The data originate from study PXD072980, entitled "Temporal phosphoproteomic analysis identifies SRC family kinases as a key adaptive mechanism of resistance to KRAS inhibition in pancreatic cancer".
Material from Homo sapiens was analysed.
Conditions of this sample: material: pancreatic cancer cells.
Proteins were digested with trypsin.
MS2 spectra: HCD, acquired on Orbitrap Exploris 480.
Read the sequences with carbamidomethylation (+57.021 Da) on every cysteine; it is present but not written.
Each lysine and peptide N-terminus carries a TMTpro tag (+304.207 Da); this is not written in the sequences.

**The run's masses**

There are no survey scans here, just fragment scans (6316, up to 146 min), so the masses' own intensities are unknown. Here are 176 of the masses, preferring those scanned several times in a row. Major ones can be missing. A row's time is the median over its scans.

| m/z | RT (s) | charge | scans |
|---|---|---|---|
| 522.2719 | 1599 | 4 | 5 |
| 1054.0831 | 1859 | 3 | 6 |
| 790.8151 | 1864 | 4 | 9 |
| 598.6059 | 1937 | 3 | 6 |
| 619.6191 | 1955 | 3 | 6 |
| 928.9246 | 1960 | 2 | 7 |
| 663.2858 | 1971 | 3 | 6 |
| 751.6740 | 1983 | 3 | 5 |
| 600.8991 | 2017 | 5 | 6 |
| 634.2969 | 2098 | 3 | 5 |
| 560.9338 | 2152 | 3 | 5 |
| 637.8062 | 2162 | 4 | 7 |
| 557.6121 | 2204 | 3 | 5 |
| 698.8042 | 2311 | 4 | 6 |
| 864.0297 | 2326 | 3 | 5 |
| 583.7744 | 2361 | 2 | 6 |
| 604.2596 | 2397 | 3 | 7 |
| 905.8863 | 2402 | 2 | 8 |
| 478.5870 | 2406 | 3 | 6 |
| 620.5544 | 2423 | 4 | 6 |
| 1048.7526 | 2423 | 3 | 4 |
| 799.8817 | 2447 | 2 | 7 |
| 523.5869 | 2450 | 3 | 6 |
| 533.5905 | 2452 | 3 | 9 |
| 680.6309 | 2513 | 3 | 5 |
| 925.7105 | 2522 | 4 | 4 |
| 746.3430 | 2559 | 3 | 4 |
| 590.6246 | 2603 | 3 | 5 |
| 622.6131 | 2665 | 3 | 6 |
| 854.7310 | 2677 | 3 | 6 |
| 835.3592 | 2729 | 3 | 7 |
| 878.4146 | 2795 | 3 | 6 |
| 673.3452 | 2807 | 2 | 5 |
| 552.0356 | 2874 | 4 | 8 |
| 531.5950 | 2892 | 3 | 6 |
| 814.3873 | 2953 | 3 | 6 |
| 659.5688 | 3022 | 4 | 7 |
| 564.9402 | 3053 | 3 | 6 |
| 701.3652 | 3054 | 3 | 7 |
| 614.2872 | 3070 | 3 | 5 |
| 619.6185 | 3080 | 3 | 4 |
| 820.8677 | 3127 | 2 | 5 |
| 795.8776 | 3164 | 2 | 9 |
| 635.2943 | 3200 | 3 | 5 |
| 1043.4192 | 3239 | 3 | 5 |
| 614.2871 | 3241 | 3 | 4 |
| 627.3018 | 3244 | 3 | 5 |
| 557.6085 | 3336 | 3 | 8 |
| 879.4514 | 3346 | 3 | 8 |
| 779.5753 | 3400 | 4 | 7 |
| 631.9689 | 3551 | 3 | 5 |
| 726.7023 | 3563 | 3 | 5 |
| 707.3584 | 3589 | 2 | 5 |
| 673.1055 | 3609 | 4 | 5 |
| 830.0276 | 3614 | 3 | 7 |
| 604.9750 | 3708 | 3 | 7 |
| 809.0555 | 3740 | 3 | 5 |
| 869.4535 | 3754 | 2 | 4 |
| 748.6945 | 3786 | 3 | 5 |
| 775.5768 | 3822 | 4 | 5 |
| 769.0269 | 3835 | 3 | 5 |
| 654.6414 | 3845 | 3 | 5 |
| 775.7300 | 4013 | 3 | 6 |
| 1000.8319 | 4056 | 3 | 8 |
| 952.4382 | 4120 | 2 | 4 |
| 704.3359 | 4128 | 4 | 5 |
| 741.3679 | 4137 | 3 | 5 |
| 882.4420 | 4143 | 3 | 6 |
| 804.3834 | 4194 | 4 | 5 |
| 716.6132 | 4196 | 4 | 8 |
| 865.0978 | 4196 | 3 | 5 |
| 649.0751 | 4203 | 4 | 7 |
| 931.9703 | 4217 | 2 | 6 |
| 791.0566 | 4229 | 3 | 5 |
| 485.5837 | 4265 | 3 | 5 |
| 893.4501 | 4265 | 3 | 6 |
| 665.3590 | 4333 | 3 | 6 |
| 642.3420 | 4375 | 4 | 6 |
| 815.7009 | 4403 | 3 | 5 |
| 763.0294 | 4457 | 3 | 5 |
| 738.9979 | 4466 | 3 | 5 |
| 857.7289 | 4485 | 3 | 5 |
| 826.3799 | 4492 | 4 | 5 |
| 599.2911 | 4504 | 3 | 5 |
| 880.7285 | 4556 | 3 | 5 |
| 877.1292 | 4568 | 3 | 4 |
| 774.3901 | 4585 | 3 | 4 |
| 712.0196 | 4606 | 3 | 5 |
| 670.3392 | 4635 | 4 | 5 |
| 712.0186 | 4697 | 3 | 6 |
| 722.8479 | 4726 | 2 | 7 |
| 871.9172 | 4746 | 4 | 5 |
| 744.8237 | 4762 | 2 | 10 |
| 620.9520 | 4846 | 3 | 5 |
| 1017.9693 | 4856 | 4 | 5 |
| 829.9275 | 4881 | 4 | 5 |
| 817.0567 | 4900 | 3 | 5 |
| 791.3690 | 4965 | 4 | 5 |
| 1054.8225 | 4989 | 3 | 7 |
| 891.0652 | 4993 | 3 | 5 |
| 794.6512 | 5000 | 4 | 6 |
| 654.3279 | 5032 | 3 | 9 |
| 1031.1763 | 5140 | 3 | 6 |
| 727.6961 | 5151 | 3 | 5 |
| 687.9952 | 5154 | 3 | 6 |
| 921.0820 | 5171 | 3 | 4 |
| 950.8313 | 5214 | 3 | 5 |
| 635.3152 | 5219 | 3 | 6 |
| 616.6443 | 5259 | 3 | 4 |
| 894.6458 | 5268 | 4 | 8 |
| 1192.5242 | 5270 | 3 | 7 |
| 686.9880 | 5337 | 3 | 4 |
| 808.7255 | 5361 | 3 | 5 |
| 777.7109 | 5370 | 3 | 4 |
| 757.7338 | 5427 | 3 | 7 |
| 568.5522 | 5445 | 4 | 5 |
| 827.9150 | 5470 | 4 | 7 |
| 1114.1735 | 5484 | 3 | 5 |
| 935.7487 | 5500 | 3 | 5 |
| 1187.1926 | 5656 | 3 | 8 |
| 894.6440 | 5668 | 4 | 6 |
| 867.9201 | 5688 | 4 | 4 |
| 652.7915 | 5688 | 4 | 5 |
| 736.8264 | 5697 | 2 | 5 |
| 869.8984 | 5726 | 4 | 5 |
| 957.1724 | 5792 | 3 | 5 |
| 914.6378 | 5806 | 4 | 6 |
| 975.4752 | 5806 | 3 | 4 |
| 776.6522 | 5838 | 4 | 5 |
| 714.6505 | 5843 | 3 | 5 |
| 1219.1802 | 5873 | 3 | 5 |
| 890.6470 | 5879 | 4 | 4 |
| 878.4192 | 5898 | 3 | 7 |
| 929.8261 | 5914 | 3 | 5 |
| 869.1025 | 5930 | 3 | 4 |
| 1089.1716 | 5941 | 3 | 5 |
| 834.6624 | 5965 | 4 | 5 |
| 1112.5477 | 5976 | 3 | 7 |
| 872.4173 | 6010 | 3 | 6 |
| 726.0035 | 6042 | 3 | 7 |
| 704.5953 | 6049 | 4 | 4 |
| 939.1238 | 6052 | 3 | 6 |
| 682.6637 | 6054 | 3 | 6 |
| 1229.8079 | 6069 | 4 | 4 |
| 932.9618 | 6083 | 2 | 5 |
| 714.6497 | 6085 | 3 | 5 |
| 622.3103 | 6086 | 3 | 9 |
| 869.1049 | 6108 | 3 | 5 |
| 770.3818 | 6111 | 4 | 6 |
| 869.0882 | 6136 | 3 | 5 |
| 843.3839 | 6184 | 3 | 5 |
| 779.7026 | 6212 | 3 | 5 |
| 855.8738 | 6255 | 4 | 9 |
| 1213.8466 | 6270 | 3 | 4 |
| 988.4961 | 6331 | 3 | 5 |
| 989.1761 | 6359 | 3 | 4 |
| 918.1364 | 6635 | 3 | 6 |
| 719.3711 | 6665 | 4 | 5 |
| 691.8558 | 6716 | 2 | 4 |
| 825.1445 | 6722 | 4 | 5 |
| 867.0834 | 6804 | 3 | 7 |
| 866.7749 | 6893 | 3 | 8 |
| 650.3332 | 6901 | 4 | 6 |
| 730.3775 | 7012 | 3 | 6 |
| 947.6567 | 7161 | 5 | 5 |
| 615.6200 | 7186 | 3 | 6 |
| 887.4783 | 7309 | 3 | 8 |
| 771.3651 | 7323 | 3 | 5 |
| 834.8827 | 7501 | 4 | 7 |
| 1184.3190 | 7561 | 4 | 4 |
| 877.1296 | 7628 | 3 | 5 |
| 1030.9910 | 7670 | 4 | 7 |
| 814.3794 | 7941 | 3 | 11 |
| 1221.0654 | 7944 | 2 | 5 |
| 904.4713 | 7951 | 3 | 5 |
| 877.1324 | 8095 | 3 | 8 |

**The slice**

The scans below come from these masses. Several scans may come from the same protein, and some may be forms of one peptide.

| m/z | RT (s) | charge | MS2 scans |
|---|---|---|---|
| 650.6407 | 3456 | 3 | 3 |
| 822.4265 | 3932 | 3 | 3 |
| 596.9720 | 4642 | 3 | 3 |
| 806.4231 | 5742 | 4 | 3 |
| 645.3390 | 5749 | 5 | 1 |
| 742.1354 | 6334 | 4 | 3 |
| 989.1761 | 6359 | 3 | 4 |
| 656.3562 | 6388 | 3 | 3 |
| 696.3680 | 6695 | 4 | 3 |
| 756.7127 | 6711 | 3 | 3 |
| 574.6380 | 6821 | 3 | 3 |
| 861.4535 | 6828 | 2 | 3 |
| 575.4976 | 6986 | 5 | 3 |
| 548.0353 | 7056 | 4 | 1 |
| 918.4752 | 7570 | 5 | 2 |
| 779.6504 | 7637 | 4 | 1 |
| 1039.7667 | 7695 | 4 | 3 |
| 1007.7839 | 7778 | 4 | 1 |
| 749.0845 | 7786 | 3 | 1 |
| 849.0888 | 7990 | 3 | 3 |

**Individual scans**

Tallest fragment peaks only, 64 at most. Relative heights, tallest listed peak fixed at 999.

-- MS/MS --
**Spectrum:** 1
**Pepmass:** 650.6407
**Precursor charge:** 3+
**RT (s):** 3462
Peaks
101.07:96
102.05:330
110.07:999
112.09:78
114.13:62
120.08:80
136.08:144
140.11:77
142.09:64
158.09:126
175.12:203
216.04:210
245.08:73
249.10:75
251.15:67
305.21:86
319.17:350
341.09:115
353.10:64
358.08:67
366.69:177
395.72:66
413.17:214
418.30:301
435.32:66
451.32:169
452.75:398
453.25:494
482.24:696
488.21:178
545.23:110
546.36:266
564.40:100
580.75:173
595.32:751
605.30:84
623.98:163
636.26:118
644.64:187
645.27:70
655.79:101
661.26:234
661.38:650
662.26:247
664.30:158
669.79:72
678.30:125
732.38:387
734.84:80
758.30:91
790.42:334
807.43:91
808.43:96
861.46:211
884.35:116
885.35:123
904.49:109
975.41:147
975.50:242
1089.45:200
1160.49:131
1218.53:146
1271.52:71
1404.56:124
What each peak is:
175.12,y1 +R
319.17,y3 +GS
482.24,y4 +Y
595.32,y5 +L
732.38,y6 +H
366.69,y6^2+
975.41,y7 +Y(+79.97)
488.21,y7^2+
1089.45,y8 +N
545.23,y8^2+
1160.49,y9 +A
580.75,y9^2+
645.27,y10^2+ +E
1404.56,y11 +D
418.30,b1 +L
546.36,b2 +Q
661.38,b3 +D
790.42,b4 +E
861.46,b5 +A
975.50,b6 +N
1218.53,b7 +Y(+79.97)
678.30,b8^2+ +H
734.84,b9^2+ +L
158.09,y1-17
1271.52,y10-18
636.26,y10-18^2+
758.30,y12-17^2+
669.79,b8-17^2+
644.64,precursor-18^3+
245.08,DE internal
251.15,HL internal
358.08,NY(+79.97) internal
101.07,Q immonium
102.05,E immonium
110.07,H immonium
112.09,R-17 immonium
136.08,Y immonium
216.04,Y(ph) immonium
305.21,tag ion
Best hit: LQDEANY(+79.97)HLYGSR [99%]

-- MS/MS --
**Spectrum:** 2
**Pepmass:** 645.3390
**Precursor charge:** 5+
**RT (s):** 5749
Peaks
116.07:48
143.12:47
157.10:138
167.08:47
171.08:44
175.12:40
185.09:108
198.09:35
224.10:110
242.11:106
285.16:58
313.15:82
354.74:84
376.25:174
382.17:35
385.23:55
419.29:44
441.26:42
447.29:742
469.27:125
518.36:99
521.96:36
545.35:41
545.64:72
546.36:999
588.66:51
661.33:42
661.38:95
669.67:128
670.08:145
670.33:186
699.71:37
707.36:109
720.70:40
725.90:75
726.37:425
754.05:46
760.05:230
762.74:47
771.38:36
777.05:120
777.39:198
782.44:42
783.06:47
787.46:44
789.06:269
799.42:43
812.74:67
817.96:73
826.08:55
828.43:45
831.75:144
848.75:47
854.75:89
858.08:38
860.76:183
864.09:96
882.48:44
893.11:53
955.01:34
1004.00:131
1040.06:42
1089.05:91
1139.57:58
What each peak is:
175.12,y1 +R
354.74,y3^2+ +KT
469.27,y5^2+ +ND
661.38,y8^2+ +LRD
441.26,y8^3+
725.90,y9^2+ +E
782.44,y10^2+ +L
521.96,y10^3+
817.96,y11^2+ +A
545.64,y11^3+
882.48,y12^2+ +E
588.66,y12^3+
1004.00,y13^2+ +Y(+79.97)
669.67,y13^3+
707.36,y14^3+ +I
1089.05,y15^2+ +G
726.37,y15^3+
1139.57,y16^2+ +T
760.05,y16^3+
789.06,y17^3+ +S
812.74,y18^3+ +A
831.75,y19^3+ +G
860.76,y20^3+ +S
893.11,y21^3+ +P
376.25,b1 +A
447.29,b2 +A
546.36,b3 +V
787.46,b6 +PSG
419.29,a2
518.36,a3
157.10,PS-28 internal
167.08,PS-18 internal
185.09,PS internal
224.10,PSG-18 internal
242.11,PSG internal
313.15,PSGA internal
Best hit: AAVPSGASTGIY(+79.97)EALELRDNDKTR [99%]

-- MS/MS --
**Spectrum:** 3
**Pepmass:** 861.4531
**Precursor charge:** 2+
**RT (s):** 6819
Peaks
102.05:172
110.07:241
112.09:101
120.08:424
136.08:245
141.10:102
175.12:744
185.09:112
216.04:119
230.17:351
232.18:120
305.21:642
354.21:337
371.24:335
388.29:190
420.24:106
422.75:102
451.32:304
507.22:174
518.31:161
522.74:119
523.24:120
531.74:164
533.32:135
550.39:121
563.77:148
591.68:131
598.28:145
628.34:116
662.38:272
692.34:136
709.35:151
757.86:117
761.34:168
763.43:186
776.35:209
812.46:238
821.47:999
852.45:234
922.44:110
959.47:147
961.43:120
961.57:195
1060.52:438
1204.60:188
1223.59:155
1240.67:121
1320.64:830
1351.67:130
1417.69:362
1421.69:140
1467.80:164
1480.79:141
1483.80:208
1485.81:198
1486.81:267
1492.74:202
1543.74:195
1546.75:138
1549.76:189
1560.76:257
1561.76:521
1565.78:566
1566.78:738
What each peak is:
175.12,y1 +R
371.24,y3 +PV
518.31,y4 +F
761.34,y5 +Y(+79.97)
959.47,y7 +VV
1060.52,y8 +T
1223.59,y9 +Y
1320.64,y10 +P
662.38,b3 +PPY
763.43,b4 +T
961.57,b6 +VV
1204.60,b7 +Y(+79.97)
1351.67,b8 +F
354.21,y3-17
812.46,precursor-98^2+
852.45,precursor-18^2+
112.09,R-17 immonium
120.08,F immonium
136.08,Y immonium
216.04,Y(ph) immonium
305.21,tag ion
Best hit: PPYTVVY(+79.97)FPVR [99%]

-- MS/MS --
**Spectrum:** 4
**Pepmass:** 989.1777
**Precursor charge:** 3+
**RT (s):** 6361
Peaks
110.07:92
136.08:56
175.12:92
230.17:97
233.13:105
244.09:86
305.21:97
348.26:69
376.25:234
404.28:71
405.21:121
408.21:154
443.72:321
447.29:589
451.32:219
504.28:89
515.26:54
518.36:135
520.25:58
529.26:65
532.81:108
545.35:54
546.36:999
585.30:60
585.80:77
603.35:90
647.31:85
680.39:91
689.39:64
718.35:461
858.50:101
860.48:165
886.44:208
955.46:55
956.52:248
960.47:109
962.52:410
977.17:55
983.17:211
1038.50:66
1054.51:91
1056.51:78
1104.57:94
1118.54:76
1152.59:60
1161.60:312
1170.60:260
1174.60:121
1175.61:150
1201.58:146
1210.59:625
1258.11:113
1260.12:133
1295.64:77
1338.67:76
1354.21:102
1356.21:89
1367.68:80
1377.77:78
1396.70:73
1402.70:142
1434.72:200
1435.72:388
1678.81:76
Relative to scan 2, this peptide measures about 257.15 Da lighter. Recurring here: scan 2's b1, b2 and b3. Shifted by that mass, divided by the ion's charge: scan 2's y8^2+ to 532.81 (y6^2+ here), y11^2+ to 689.39 (y9^2+ here), y15^2+ to 960.47 (y13^2+ here).
What each peak is:
451.32,y1 +K
680.39,y3 +ND
532.81,y6^2+ +LRD
1377.77,y9 +ALE
689.39,y9^2+
960.47,y13^2+
1054.51,y15^2+ +ST
1118.54,y17^2+ +GA
1210.59,y19^2+ +PS
1260.12,y20^2+ +V
1295.64,y21^2+ +A
376.25,b1 +A
447.29,b2 +A
546.36,b3 +V
858.50,b7
1258.11,b21^2+
1201.58,y19-18^2+
348.26,a1
518.36,a3
956.52,precursor-98^3+
983.17,precursor-18^3+
136.08,Y immonium
305.21,tag ion
Best hit: AAVPSGASTGIY(+79.97)EALELRDNDK [90%]

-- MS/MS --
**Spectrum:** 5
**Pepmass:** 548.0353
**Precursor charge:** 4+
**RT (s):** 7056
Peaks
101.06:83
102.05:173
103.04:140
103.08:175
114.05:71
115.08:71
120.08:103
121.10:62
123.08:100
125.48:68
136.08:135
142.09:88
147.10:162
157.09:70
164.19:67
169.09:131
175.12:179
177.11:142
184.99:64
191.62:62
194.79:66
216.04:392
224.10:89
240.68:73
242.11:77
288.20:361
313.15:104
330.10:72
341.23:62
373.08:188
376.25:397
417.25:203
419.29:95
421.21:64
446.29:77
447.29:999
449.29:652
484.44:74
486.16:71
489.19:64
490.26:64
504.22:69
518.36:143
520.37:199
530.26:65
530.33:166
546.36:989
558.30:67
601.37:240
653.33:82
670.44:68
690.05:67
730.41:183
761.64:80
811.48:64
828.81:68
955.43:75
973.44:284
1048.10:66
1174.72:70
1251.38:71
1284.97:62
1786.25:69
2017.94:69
Compared with scan 4, this peptide measures about 776.40 Da lighter. Recurring here: that scan's b1, b2 and b3. Shifted by that mass: that scan's y9 to 601.37 (y5 here).
What each peak is:
175.12,y1 +R
288.20,y2 +L
417.25,y3 +E
530.33,y4 +L
601.37,y5 +A
730.41,y6 +E
973.44,y7 +Y(+79.97)
376.25,b1 +A
447.29,b2 +A
546.36,b3 +V
955.43,y7-18
419.29,a2
518.36,a3
224.10,PSG-18 internal
242.11,PSG internal
313.15,PSGA internal
373.08,Y(+79.97)E internal
486.16,IY(+79.97)E internal
102.05,E immonium
136.08,Y immonium
216.04,Y(ph) immonium
Best hit: AAVPSGASTGIY(+79.97)EALELR [99%]

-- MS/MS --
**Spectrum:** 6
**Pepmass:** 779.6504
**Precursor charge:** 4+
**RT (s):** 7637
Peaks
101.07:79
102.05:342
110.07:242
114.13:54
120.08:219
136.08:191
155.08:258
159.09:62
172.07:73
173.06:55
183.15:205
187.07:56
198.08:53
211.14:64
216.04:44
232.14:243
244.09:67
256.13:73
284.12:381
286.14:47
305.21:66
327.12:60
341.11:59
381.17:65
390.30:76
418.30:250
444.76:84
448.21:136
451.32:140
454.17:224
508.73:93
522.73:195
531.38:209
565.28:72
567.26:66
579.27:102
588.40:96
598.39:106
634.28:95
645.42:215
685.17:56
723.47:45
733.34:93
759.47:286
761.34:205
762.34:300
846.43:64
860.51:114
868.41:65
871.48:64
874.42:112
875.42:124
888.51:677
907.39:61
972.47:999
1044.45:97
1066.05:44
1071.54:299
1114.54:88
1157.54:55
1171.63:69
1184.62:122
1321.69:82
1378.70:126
What each peak is:
232.14,y2 +GR
448.21,y4 +TD
634.28,y6 +AD
762.34,y8 +GA
875.42,y9 +L
972.47,y10 +P
1071.54,y11 +V
1184.62,y12 +I
1321.69,y13 +H
1378.70,y14 +G
1114.54,y21^2+
418.30,b1 +I
531.38,b2 +L
588.40,b3 +G
645.42,b4 +G
759.47,b5 +N
888.51,b6 +E
1171.63,b9 +PGE
871.48,b6-17
390.30,a1
860.51,a6
155.08,PG internal
172.07,GN internal
173.06,DG internal
183.15,PI-28 internal
187.07,GE internal
211.14,PI internal
244.09,NE internal
284.12,EPG internal
454.17,PIY(+79.97) internal
567.26,PIY(+79.97)I internal
761.34,PIY(+79.97)IGH internal
102.05,E immonium
110.07,H immonium
136.08,Y immonium
216.04,Y(ph) immonium
305.21,tag ion
Best hit: ILGGNEPGEPIY(+79.97)IGHIVPLGAADTDGR [99%]

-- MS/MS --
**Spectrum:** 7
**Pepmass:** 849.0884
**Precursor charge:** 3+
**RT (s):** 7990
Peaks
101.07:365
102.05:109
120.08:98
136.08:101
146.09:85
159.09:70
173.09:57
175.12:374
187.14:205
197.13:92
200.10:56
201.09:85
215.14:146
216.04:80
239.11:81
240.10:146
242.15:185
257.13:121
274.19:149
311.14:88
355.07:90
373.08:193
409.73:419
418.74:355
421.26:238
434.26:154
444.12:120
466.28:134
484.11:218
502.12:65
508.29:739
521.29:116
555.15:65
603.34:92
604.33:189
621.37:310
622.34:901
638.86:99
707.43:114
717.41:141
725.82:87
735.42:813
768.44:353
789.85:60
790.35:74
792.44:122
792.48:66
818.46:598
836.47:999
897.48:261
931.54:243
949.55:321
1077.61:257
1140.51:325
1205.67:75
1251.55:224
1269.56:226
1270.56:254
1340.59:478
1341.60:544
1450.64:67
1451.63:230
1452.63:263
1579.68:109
What each peak is:
175.12,y1 +R
274.19,y2 +V
421.26,y3 +F
508.29,y4 +S
621.37,y5 +L
768.44,y6 +F
897.48,y7 +E
1140.51,y8 +Y(+79.97)
1269.56,y9 +E
1340.59,y10 +A
434.26,b1 +E
521.29,b2 +S
622.34,b3 +T
735.42,b4 +I
836.47,b5 +T
949.55,b6 +L
1077.61,b7 +Q
1205.67,b8 +Q
1251.55,y9-18
1450.64,y11-18
1451.63,y11-17
725.82,y11-18^2+
1579.68,y12-17
789.85,y12-18^2+
604.33,b3-18
717.41,b4-18
818.46,b5-18
931.54,b6-18
707.43,a4
173.09,AE-28 internal
187.14,TI-28 internal
197.13,TI-18 internal
200.10,QA internal
201.09,AE internal
215.14,TI internal
242.15,LQ internal
257.13,QQ internal
355.07,EY(+79.97)-18 internal
373.08,EY(+79.97) internal
444.12,AEY(+79.97) internal
484.11,EY(+79.97)E-18 internal
502.12,EY(+79.97)E internal
101.07,Q immonium
102.05,E immonium
120.08,F immonium
136.08,Y immonium
216.04,Y(ph) immonium
790.35,y12-18^2+ M+1
1270.56,y9 M+1
1341.60,y10 M+1
1452.63,y11-17 M+1
Best hit: ESTITLQQAEY(+79.97)EFLSFVR [99%]

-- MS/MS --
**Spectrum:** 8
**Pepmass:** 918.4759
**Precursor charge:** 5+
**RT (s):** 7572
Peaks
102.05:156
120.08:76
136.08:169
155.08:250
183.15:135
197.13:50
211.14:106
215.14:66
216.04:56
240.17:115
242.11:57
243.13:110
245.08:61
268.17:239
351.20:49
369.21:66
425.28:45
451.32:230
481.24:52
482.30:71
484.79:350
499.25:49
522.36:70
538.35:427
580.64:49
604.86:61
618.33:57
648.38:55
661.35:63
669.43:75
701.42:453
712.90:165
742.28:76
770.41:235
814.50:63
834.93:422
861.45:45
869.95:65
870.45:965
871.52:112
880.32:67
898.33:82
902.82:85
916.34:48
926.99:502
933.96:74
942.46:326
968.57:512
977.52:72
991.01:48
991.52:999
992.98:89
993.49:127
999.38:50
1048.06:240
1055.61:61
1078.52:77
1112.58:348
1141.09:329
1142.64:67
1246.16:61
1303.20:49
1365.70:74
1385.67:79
What each peak is:
451.32,y1 +K
538.35,y2 +S
701.42,y3 +Y
814.50,y4 +L
871.52,y5 +G
968.57,y6 +P
484.79,y6^2+
1055.61,y7 +S
1142.64,y8 +S
1385.67,y9 +Y(+79.97)
942.46,y15^2+
992.98,y16^2+ +T
604.86,b5^2+
648.38,b6^2+ +S
712.90,b7^2+ +E
770.41,b8^2+ +D
834.93,b9^2+ +E
870.45,b10^2+ +A
926.99,b11^2+ +L
991.52,b12^2+ +E
1048.06,b13^2+ +L
1112.58,b14^2+ +E
1141.09,b15^2+ +G
1246.16,b17^2+ +PL
861.45,b10-18^2+
155.08,GP internal
183.15,PL-28 internal
197.13,IT-18 internal
211.14,PL internal
215.14,IT internal
242.11,PGS internal
243.13,LE internal
245.08,ED internal
268.17,GPL internal
369.21,ITPG internal
425.28,PLIT internal
499.25,PGSGSI internal
102.05,E immonium
136.08,Y immonium
216.04,Y(ph) immonium
993.49,y16^2+ M+1
Best hit: KLDDQSEDEALELEGPLITPGSGSIY(+79.97)SSPGLYSK [99%]

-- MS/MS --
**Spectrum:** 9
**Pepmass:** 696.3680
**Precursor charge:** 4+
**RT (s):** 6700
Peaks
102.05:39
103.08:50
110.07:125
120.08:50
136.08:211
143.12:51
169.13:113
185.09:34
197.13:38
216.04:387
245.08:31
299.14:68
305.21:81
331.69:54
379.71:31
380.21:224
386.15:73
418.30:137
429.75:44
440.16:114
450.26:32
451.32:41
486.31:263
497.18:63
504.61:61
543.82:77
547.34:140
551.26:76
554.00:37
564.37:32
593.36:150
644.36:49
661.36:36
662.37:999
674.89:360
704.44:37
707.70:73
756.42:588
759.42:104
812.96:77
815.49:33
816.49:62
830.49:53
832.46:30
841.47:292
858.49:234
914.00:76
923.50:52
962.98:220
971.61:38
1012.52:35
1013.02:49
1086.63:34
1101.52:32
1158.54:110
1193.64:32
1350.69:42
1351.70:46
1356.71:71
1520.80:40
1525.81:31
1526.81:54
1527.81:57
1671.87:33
What each peak is:
451.32,y1 +K
971.61,y5
486.31,y5^2+
1086.63,y6 +D
543.82,y6^2+
593.36,y7^2+ +V
674.89,y8^2+ +Y
450.26,y8^3+
756.42,y9^2+ +Y
504.61,y9^3+
812.96,y10^2+ +I
841.47,y11^2+ +G
962.98,y12^2+ +Y(+79.97)
1012.52,y13^2+ +V
707.70,y14^3+ +P
418.30,b1 +I
547.34,b2 +E
662.37,b3 +D
759.42,b4 +P
858.49,b5 +V
1101.52,b6 +Y(+79.97)
1158.54,b7 +G
704.44,y3-17
832.46,y11-18^2+
644.36,b3-18
830.49,a5
169.13,PV-28 internal
197.13,PV internal
245.08,ED internal
440.16,PVY(+79.97) internal
497.18,PVY(+79.97)G internal
102.05,E immonium
110.07,H immonium
136.08,Y immonium
216.04,Y(ph) immonium
305.21,tag ion
1013.02,y13^2+ M+1
Best hit: IEDPVY(+79.97)GIYYVDHINRK [99%]

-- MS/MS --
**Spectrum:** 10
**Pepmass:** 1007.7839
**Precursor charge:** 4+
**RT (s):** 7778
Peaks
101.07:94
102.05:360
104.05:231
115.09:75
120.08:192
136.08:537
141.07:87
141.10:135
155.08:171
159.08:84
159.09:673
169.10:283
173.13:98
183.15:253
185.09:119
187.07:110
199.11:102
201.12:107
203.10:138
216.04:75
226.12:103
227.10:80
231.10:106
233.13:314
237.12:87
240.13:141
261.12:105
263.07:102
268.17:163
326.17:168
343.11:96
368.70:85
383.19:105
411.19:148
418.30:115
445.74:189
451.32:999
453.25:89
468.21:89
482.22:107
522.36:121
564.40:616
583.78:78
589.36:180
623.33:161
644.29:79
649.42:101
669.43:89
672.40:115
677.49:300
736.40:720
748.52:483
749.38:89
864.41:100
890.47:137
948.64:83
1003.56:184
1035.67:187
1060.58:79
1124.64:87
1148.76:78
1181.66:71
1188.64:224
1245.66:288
What each peak is:
451.32,y1 +K
564.40,y2 +L
677.49,y3 +L
748.52,y4 +A
948.64,y6 +SL
1035.67,y7 +S
1148.76,y8 +I
418.30,b1 +L
589.36,b4 +GGG
736.40,b5 +M(+15.99)
890.47,b7 +PG
1003.56,b8 +L
1060.58,b9 +G
1188.64,b10 +Q
1245.66,b11 +G
672.40,b5-64
1124.64,b10-64
1181.66,b11-64
141.10,AP-28 internal
155.08,PG internal
159.08,DA-28 internal
169.10,AP internal
173.13,IS-28 internal
187.07,DA internal
199.11,PT internal
201.12,IS internal
240.13,APA internal
268.17,PGL internal
343.11,VY(+79.97) internal
383.19,PAVD internal
411.19,PPTD internal
453.25,PGLGQ internal
482.22,PPTDA internal
101.07,Q immonium
102.05,E immonium
104.05,M immonium
136.08,Y immonium
216.04,Y(ph) immonium
Best hit: LGGGM(+15.99)PGLGQGPPTDAPAVDTAEQVY(+79.97)ISSLALLK [80%]

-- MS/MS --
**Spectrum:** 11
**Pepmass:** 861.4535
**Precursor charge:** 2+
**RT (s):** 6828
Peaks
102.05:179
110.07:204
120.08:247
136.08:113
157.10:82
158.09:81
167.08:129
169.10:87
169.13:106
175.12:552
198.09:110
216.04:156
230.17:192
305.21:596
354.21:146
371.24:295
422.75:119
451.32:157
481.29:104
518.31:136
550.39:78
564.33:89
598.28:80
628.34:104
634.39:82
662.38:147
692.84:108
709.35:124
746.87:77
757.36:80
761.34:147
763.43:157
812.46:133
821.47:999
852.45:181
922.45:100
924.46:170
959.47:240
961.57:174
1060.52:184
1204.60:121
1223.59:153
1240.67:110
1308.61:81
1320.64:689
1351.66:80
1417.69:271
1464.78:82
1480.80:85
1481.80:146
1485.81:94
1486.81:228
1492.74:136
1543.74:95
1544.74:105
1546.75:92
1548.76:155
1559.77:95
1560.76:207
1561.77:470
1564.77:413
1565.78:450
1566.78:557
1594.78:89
The same precursor as scan 3 and at about the same time. Recurring here: scan 3's y1, y3, y4, y5, y7, y8, y9 and y10.
What each peak is:
175.12,y1 +R
371.24,y3 +PV
518.31,y4 +F
761.34,y5 +Y(+79.97)
959.47,y7 +VV
1060.52,y8 +T
1223.59,y9 +Y
1320.64,y10 +P
662.38,b3 +PPY
763.43,b4 +T
961.57,b6 +VV
1204.60,b7 +Y(+79.97)
1351.66,b8 +F
158.09,y1-17
354.21,y3-17
634.39,a3
812.46,precursor-98^2+
852.45,precursor-18^2+
120.08,F immonium
136.08,Y immonium
216.04,Y(ph) immonium
305.21,tag ion
Best hit: PPYTVVY(+79.97)FPVR [99%]

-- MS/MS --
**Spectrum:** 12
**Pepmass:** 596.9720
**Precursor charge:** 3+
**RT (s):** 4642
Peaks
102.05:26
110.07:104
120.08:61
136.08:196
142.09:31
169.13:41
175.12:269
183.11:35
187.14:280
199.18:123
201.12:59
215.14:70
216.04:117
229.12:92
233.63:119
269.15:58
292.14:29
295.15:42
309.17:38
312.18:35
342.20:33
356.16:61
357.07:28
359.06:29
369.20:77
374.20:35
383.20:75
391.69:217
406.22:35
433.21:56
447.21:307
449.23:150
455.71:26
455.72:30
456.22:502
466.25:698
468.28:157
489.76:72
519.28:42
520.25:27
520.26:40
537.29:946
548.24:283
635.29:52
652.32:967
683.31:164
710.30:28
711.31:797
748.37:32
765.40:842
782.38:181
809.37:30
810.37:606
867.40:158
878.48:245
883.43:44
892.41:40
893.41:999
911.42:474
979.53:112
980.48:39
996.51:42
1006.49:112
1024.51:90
What each peak is:
175.12,y1 +R
312.18,y2 +H
369.20,y3 +G
466.25,y4 +P
233.63,y4^2+
537.29,y5 +A
269.15,y5^2+
652.32,y6 +D
765.40,y7 +I
383.20,y7^2+
878.48,y8 +I
979.53,y9 +T
468.28,b1 +Y
711.31,b2 +Y(+79.97)
810.37,b3 +V
911.42,b4 +T
1024.51,b5 +I
295.15,y2-17
449.23,y4-17
520.26,y5-17
635.29,y6-17
748.37,y7-17
374.20,y7-18^2+
893.41,b4-18
1006.49,b5-18
683.31,a2
782.38,a3
883.43,a4
996.51,a5
183.11,VT-18 internal
187.14,TI-28 internal
201.12,VT internal
215.14,TI internal
229.12,ID internal
292.14,PGH internal
342.20,IID internal
110.07,H immonium
136.08,Y immonium
216.04,Y(ph) immonium
Best hit: YY(+79.97)VTIIDAPGHR [50%]; Y(+79.97)YVTIIDAPGHR [45%]

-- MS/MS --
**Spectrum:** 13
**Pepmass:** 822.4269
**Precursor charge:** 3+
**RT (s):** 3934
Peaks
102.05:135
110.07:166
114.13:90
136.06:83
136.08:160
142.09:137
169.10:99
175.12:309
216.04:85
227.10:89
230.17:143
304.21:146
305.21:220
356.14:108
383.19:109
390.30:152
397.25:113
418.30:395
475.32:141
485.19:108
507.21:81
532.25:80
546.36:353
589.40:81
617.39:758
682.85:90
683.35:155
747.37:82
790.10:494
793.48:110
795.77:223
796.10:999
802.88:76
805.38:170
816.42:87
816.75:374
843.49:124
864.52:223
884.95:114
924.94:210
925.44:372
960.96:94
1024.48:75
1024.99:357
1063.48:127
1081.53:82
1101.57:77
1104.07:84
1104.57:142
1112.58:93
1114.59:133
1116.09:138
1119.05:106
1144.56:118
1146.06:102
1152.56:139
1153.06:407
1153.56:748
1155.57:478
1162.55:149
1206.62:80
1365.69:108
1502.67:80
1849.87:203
What each peak is:
175.12,y1 +R
304.21,y2^2+ +K
793.48,y4 +GE
397.25,y4^2+
864.52,y5 +A
1206.62,y7 +Y(+79.97)V
682.85,y9^2+ +SA
747.37,y10^2+ +E
924.94,y13^2+ +PEE
1024.48,y16^2+ +GAA
418.30,b1 +L
475.32,b2 +G
546.36,b3 +A
617.39,b4 +A
843.49,b6 +PE
1101.57,b8 +EE
1502.67,b11 +SAY(+79.97)
802.88,y11-18^2+
390.30,a1
589.40,a4
816.42,precursor-18^3+
816.75,precursor-17^3+
356.14,PEE internal
485.19,PEEE internal
102.05,E immonium
136.08,Y immonium
216.04,Y(ph) immonium
305.21,tag ion
925.44,y13^2+ M+1
Best hit: LGAAPEEESAY(+79.97)VAGEKR [99%]

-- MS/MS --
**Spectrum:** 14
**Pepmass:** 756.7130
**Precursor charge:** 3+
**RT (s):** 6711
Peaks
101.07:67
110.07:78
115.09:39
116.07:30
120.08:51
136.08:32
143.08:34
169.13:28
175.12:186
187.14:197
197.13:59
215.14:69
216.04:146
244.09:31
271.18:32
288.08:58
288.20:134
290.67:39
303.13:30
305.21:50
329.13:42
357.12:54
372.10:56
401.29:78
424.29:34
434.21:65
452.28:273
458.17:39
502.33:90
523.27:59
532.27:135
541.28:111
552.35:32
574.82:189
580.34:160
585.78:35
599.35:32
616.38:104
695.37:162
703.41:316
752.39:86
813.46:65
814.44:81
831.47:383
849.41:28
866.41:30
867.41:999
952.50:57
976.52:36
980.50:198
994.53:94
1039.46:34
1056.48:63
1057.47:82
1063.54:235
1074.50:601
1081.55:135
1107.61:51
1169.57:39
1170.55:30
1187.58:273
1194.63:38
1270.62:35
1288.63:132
What each peak is:
175.12,y1 +R
288.20,y2 +L
401.29,y3 +I
502.33,y4 +T
616.38,y5 +N
703.41,y6 +S
831.47,y7 +Q
1074.50,y8 +Y(+79.97)
1187.58,y9 +L
1288.63,y10 +T
452.28,b1 +F
580.34,b2 +Q
695.37,b3 +D
752.39,b4 +G
867.41,b5 +D
980.50,b6 +L
1081.55,b7 +T
1194.63,b8 +L
271.18,y2-17
599.35,y5-17
813.46,y7-18
814.44,y7-17
1056.48,y8-18
1057.47,y8-17
1169.57,y9-18
1170.55,y9-17
585.78,y9-17^2+
1270.62,y10-18
849.41,b5-18
1063.54,b7-18
424.29,a1
552.35,a2
952.50,a6
187.14,LT-28 internal
197.13,LT-18 internal
215.14,LT internal
244.09,QD internal
288.08,DGD internal
303.13,SNT internal
329.13,LY(+79.97)-28 internal
357.12,LY(+79.97) internal
372.10,Y(+79.97)Q internal
458.17,TLY(+79.97) internal
101.07,Q immonium
120.08,F immonium
136.08,Y immonium
216.04,Y(ph) immonium
305.21,tag ion
Best hit: FQDGDLTLY(+79.97)QSNTILR [99%]

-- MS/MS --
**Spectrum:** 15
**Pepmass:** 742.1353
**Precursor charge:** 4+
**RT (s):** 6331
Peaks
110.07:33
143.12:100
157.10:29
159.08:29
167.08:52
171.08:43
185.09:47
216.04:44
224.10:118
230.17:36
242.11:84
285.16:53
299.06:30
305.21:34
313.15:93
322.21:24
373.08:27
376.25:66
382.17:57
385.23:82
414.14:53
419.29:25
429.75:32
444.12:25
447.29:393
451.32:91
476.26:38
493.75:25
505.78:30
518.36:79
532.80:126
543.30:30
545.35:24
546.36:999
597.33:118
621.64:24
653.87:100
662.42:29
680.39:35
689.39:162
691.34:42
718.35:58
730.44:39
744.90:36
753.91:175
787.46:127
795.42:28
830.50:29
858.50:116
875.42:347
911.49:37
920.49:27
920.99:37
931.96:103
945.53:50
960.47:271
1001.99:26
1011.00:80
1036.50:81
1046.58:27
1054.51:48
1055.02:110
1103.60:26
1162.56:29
The same neutral mass as scan 4, at another charge and at about the same time. Recurring here: scan 4's b3, b7, y1, y3, y6^2+, y9^2+, y13^2+ and y15^2+.
What each peak is:
451.32,y1 +K
680.39,y3 +ND
795.42,y4 +D
476.26,y5^2+ +R
532.80,y6^2+ +L
597.33,y7^2+ +E
653.87,y8^2+ +L
689.39,y9^2+ +A
753.91,y10^2+ +E
875.42,y11^2+ +Y(+79.97)
931.96,y12^2+ +I
621.64,y12^3+
960.47,y13^2+ +G
1011.00,y14^2+ +T
1054.51,y15^2+ +S
376.25,b1 +A
447.29,b2 +A
546.36,b3 +V
730.44,b5 +PS
787.46,b6 +G
858.50,b7 +A
945.53,b8 +S
1046.58,b9 +T
1103.60,b10 +G
744.90,y10-18^2+
1001.99,y14-18^2+
419.29,a2
518.36,a3
830.50,a7
157.10,PS-28 internal
159.08,AS internal
167.08,PS-18 internal
185.09,PS internal
224.10,PSG-18 internal
242.11,PSG internal
313.15,PSGA internal
373.08,Y(+79.97)E internal
414.14,GIY(+79.97) internal
444.12,Y(+79.97)EA internal
216.04,Y(ph) immonium
305.21,tag ion
1055.02,y15^2+ M+1
Best hit: AAVPSGASTGIY(+79.97)EALELRDNDK [99%]

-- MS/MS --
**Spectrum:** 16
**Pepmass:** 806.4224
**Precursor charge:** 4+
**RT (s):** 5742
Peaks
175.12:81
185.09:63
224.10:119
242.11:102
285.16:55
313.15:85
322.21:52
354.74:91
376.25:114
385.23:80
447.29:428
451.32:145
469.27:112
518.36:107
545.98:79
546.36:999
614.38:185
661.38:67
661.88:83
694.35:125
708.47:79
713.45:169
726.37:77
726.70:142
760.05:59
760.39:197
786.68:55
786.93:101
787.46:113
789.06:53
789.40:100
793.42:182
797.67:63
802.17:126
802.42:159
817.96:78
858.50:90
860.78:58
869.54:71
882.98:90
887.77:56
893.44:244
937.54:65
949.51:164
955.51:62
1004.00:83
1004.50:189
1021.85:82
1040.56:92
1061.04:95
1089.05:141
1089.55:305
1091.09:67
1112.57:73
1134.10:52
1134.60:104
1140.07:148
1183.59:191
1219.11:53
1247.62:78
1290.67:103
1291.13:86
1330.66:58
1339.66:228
Same neutral mass as scan 2, at another charge and at about the same time. The peaks in common include scan 2's y5^2+, y8^2+, y11^2+, y13^2+, y15^2+, y15^3+, y16^3+ and y17^3+.
What each peak is:
175.12,y1 +R
708.47,y3 +KT
354.74,y3^2+
937.54,y5 +ND
469.27,y5^2+
661.38,y8^2+ +LRD
817.96,y11^2+ +ALE
1004.00,y13^2+ +Y(+79.97)E
1089.05,y15^2+ +GI
726.37,y15^3+
760.05,y16^3+ +T
789.06,y17^3+ +S
376.25,b1 +A
447.29,b2 +A
546.36,b3 +V
787.46,b6 +PSG
858.50,b7 +A
1330.66,y21-17^2+
518.36,a3
802.17,precursor-17^4+
224.10,PSG-18 internal
242.11,PSG internal
313.15,PSGA internal
661.88,y8^2+ M+1
726.70,y15^3+ M+1
789.40,y17^3+ M+1
802.42,precursor-17^4+ M+1
1004.50,y13^2+ M+1
1089.55,y15^2+ M+1
Best hit: AAVPSGASTGIY(+79.97)EALELRDNDKTR [95%]

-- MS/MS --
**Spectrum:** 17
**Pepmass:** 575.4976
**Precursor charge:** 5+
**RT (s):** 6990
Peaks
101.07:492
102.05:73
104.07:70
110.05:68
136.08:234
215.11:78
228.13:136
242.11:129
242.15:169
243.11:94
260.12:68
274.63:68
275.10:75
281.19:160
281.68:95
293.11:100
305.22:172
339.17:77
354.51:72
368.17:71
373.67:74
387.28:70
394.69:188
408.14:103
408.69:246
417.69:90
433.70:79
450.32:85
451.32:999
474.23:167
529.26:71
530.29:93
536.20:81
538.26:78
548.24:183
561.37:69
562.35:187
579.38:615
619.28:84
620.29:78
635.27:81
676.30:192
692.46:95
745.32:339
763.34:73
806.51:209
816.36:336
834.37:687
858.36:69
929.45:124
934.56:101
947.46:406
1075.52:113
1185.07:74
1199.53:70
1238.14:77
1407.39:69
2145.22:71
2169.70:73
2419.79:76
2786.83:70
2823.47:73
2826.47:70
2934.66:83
What each peak is:
451.32,y1 +K
579.38,y2 +Q
692.46,y3 +L
806.51,y4 +N
934.56,y5 +Q
548.24,b1 +Y(+79.97)
619.28,b2 +A
676.30,b3 +G
763.34,b4 +S
834.37,b5 +A
947.46,b6 +L
1075.52,b7 +Q
561.37,y2-18
562.35,y2-17
281.68,y2-17^2+
745.32,b4-18
816.36,b5-18
929.45,b6-18
215.11,QN-28 internal
228.13,VQ internal
242.11,STA-18 internal
242.15,LQ internal
243.11,QN internal
260.12,STA internal
275.10,YE-18 internal
293.11,YE internal
408.14,YED internal
536.20,QYED internal
101.07,Q immonium
102.05,E immonium
136.08,Y immonium
305.22,tag ion
Best hit: Y(+79.97)AGSALQYEDVSTAVQNLQK [99%]

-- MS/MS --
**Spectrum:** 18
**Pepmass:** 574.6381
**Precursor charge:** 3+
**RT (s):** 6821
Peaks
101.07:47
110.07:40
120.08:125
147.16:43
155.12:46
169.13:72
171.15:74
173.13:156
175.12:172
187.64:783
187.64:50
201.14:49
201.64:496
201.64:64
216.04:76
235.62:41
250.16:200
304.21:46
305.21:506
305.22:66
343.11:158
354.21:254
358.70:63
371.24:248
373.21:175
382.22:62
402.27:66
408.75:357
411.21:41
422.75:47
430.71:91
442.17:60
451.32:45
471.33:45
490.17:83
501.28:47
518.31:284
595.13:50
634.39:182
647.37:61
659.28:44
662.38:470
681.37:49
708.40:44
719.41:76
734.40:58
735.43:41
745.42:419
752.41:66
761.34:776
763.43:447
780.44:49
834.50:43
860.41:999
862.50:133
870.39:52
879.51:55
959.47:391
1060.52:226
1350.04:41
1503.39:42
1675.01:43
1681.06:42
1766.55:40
The same neutral mass as scan 11, at another charge and at about the same time. Shared peaks include that scan's b3, b4, y1, y3, y4, y5, y7 and y8.
What each peak is:
175.12,y1 +R
371.24,y3 +PV
518.31,y4 +F
761.34,y5 +Y(+79.97)
860.41,y6 +V
430.71,y6^2+
959.47,y7 +V
1060.52,y8 +T
402.27,b1 +P
662.38,b3 +PY
763.43,b4 +T
862.50,b5 +V
354.21,y3-17
501.28,y4-17
745.42,b4-18
471.33,a2
634.39,a3
735.43,a4
834.50,a5
343.11,VY(+79.97) internal
442.17,VVY(+79.97) internal
490.17,VY(+79.97)F internal
120.08,F immonium
216.04,Y(ph) immonium
305.21,tag ion
Best hit: PPYTVVY(+79.97)FPVR [99%]

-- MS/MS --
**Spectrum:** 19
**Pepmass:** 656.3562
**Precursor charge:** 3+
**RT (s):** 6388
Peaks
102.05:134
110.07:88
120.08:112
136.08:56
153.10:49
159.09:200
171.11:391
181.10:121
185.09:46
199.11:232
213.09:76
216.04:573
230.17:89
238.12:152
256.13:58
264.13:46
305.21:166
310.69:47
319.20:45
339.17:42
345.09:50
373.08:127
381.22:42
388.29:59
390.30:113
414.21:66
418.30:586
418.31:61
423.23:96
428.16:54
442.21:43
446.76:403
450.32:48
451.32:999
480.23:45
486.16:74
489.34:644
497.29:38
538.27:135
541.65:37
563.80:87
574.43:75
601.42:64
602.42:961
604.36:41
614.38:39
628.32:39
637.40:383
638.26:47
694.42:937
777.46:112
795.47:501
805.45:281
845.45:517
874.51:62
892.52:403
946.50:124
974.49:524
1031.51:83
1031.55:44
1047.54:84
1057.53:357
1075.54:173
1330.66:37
What each peak is:
451.32,y1 +K
637.40,y2 +W
319.20,y2^2+
694.42,y3 +G
795.47,y4 +T
892.52,y5 +P
446.76,y5^2+
497.29,y6^2+ +T
418.30,b1 +I
489.34,b2 +A
602.42,b3 +L
845.45,b4 +Y(+79.97)
974.49,b5 +E
1075.54,b6 +T
1330.66,b9 +PTG
310.69,y2-17^2+
777.46,y4-18
874.51,y5-18
1057.53,b6-18
390.30,a1
574.43,a3
946.50,a5
1047.54,a6
171.11,TP-28 internal
181.10,TP-18 internal
199.11,TP internal
238.12,PTG-18 internal
256.13,PTG internal
345.09,Y(+79.97)E-28 internal
373.08,Y(+79.97)E internal
428.16,ALY(+79.97) internal
442.21,PTGW internal
486.16,LY(+79.97)E internal
102.05,E immonium
136.08,Y immonium
159.09,W immonium
216.04,Y(ph) immonium
305.21,tag ion
Best hit: IALY(+79.97)ETPTGWK [99%]

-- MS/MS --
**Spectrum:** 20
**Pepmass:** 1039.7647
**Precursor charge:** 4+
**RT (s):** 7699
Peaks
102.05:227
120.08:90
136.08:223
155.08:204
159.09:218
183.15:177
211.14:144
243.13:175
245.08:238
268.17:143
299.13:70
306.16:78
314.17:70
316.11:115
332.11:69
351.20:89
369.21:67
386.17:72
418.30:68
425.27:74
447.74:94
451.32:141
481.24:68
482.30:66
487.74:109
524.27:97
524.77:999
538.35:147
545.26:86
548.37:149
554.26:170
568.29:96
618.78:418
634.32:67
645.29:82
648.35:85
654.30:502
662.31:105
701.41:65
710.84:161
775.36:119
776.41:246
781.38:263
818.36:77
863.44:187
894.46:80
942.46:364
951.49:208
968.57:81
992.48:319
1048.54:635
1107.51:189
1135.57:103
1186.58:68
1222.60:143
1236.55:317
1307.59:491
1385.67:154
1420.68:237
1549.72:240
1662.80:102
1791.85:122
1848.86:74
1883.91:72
Against scan 8, the neutral mass is about 432.31 Da lighter. Shared peaks include scan 8's y1, y2, y9 and y15^2+.
What each peak is:
451.32,y1 +K
538.35,y2 +S
781.38,y3 +Y(+79.97)
894.46,y4 +L
447.74,y4^2+
951.49,y5 +G
1048.54,y6 +P
524.77,y6^2+
1135.57,y7 +S
568.29,y7^2+
1222.60,y8 +S
1385.67,y9 +Y
1883.91,y15
942.46,y15^2+
418.30,b1 +L
648.35,b3 +DD
776.41,b4 +Q
863.44,b5 +S
992.48,b6 +E
1107.51,b7 +D
1236.55,b8 +E
1307.59,b9 +A
1420.68,b10 +L
1549.72,b11 +E
1662.80,b12 +L
1791.85,b13 +E
1848.86,b14 +G
155.08,GP internal
183.15,PL-28 internal
211.14,PL internal
243.13,LE internal
245.08,ED internal
268.17,GPL internal
299.13,PGSG internal
314.17,EAL internal
316.11,DEA internal
332.11,SED internal
369.21,ITPG internal
386.17,PGSGS internal
425.27,PLIT internal
102.05,E immonium
136.08,Y immonium
Best hit: LDDQSEDEALELEGPLITPGSGSIYSSPGLY(+79.97)SK [99%]

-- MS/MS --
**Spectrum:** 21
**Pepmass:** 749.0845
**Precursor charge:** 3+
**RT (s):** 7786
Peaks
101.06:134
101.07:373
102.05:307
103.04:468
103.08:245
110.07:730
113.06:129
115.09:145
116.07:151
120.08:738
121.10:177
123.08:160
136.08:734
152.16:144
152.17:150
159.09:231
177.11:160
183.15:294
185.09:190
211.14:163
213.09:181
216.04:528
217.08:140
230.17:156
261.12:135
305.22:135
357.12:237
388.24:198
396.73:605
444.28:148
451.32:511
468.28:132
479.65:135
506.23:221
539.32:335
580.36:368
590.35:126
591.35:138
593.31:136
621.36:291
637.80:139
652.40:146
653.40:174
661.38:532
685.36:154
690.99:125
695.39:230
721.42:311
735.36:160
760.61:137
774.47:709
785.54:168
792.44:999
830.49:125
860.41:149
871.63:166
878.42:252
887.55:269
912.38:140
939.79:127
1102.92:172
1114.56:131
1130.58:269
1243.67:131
What each peak is:
451.32,y1 +K
580.36,y2 +E
695.39,y3 +D
792.44,y4 +P
396.73,y4^2+
661.38,b3 +LDQ
774.47,b4 +L
887.55,b5 +I
1130.58,b6 +Y(+79.97)
1243.67,b7 +I
101.07,Q immonium
102.05,E immonium
136.08,Y immonium
216.04,Y(ph) immonium
305.22,tag ion
Best hit: LDQLIY(+79.97)IPLPDEK [99%]

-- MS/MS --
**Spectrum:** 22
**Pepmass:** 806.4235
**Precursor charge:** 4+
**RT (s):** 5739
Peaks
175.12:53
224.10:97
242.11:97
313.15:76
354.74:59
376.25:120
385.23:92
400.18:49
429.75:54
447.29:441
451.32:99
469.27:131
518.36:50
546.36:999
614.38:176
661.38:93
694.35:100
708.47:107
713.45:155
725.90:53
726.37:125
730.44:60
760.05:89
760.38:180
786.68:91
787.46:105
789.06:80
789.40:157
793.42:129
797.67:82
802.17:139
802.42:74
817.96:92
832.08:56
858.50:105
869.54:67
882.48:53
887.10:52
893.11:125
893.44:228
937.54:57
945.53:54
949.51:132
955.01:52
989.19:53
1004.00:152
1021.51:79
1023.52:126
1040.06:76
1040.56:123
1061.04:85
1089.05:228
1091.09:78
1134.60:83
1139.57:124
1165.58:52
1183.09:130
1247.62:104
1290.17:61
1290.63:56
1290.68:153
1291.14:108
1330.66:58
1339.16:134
The same precursor as scan 16 and at about the same time. The peaks in common include scan 16's y5^2+, y8^2+, y11^2+, y13^2+, y15^2+, y15^3+, y16^3+ and y17^3+.
What each peak is:
175.12,y1 +R
708.47,y3 +KT
354.74,y3^2+
937.54,y5 +ND
469.27,y5^2+
661.38,y8^2+ +LRD
725.90,y9^2+ +E
817.96,y11^2+ +AL
882.48,y12^2+ +E
1004.00,y13^2+ +Y(+79.97)
1089.05,y15^2+ +GI
726.37,y15^3+
1139.57,y16^2+ +T
760.05,y16^3+
1183.09,y17^2+ +S
789.06,y17^3+
1290.63,y20^2+ +SGA
1339.16,y21^2+ +P
893.11,y21^3+
376.25,b1 +A
447.29,b2 +A
546.36,b3 +V
730.44,b5 +PS
787.46,b6 +G
858.50,b7 +A
945.53,b8 +S
1330.66,y21-17^2+
518.36,a3
802.17,precursor-17^4+
224.10,PSG-18 internal
242.11,PSG internal
313.15,PSGA internal
400.18,PSGAS internal
760.38,y16^3+ M+1
789.40,y17^3+ M+1
802.42,precursor-17^4+ M+1
893.44,y21^3+ M+1
1291.14,y20^2+ M+1
Best hit: AAVPSGASTGIY(+79.97)EALELRDNDKTR [99%]

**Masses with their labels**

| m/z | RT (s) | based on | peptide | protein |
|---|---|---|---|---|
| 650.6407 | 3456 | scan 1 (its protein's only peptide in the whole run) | LQDEANY(+79.97)HLYGSR | RIPK1 (rests on one peptide) |
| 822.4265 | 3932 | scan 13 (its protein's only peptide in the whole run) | LGAAPEEESAY(+79.97)VAGEKR | NSFL1C (rests on one peptide) |
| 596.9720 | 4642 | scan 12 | YY(+79.97)VTIIDAPGHR (site uncertain) | EEF1A1 (or a close relative) |
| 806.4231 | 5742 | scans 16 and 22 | AAVPSGASTGIY(+79.97)EALELRDNDKTR | ENO1 |
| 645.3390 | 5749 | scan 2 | AAVPSGASTGIY(+79.97)EALELRDNDKTR | ENO1 |
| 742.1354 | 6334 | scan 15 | AAVPSGASTGIY(+79.97)EALELRDNDK | ENO1 |
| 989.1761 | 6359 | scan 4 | AAVPSGASTGIY(+79.97)EALELRDNDK | ENO1 |
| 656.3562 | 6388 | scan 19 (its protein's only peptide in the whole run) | IALY(+79.97)ETPTGWK | PGM1 (rests on one peptide) |
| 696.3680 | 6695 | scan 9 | IEDPVY(+79.97)GIYYVDHINRK | MAGI1 |
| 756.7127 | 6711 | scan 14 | FQDGDLTLY(+79.97)QSNTILR | GSTP1 |
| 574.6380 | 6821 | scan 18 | PPYTVVY(+79.97)FPVR | GSTP1 |
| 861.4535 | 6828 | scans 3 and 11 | PPYTVVY(+79.97)FPVR | GSTP1 |
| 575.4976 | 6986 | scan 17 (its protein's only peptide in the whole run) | Y(+79.97)AGSALQYEDVSTAVQNLQK | VTA1 (rests on one peptide) |
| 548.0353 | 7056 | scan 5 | AAVPSGASTGIY(+79.97)EALELR | ENO1 (or a close relative) |
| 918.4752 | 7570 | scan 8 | KLDDQSEDEALELEGPLITPGSGSIY(+79.97)SSPGLYSK | FERMT2 |
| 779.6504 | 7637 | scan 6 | ILGGNEPGEPIY(+79.97)IGHIVPLGAADTDGR | MAGI1 |
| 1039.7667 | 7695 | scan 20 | LDDQSEDEALELEGPLITPGSGSIYSSPGLY(+79.97)SK | FERMT2 |
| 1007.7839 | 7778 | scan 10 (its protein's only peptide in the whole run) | LGGGM(+15.99)PGLGQGPPTDAPAVDTAEQVY(+79.97)ISSLALLK (uncertain) | PSMD14, if the peptide is right (rests on one peptide) |
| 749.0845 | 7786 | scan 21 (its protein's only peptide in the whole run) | LDQLIY(+79.97)IPLPDEK | VCP (rests on one peptide) |
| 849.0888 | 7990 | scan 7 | ESTITLQQAEY(+79.97)EFLSFVR | REXO2 |

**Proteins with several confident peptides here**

- Scans 2, 4, 5, 15, 16 and 22: 3 peptides of Alpha-enolase (ENO1, P06733). These scans cover residues 33-56 of its 434 residues. 1 of the peptides could also come from a close relative.
- Scans 3, 11, 14 and 18: 2 peptides of Glutathione S-transferase P (GSTP1, P09211). These scans cover residues 2-12 and 56-71 of its 210 residues.
- Scans 6 and 9: 2 peptides of Membrane-associated guanylate kinase, WW and PDZ domain-containing protein 1 (MAGI1, Q96QZ7). These scans cover residues 368-384 and 855-881 of its 1491 residues.
- Scans 8 and 20: 2 peptides of Fermitin family homolog 2 (FERMT2, Q96AC1). These scans cover residues 154-187 of its 680 residues.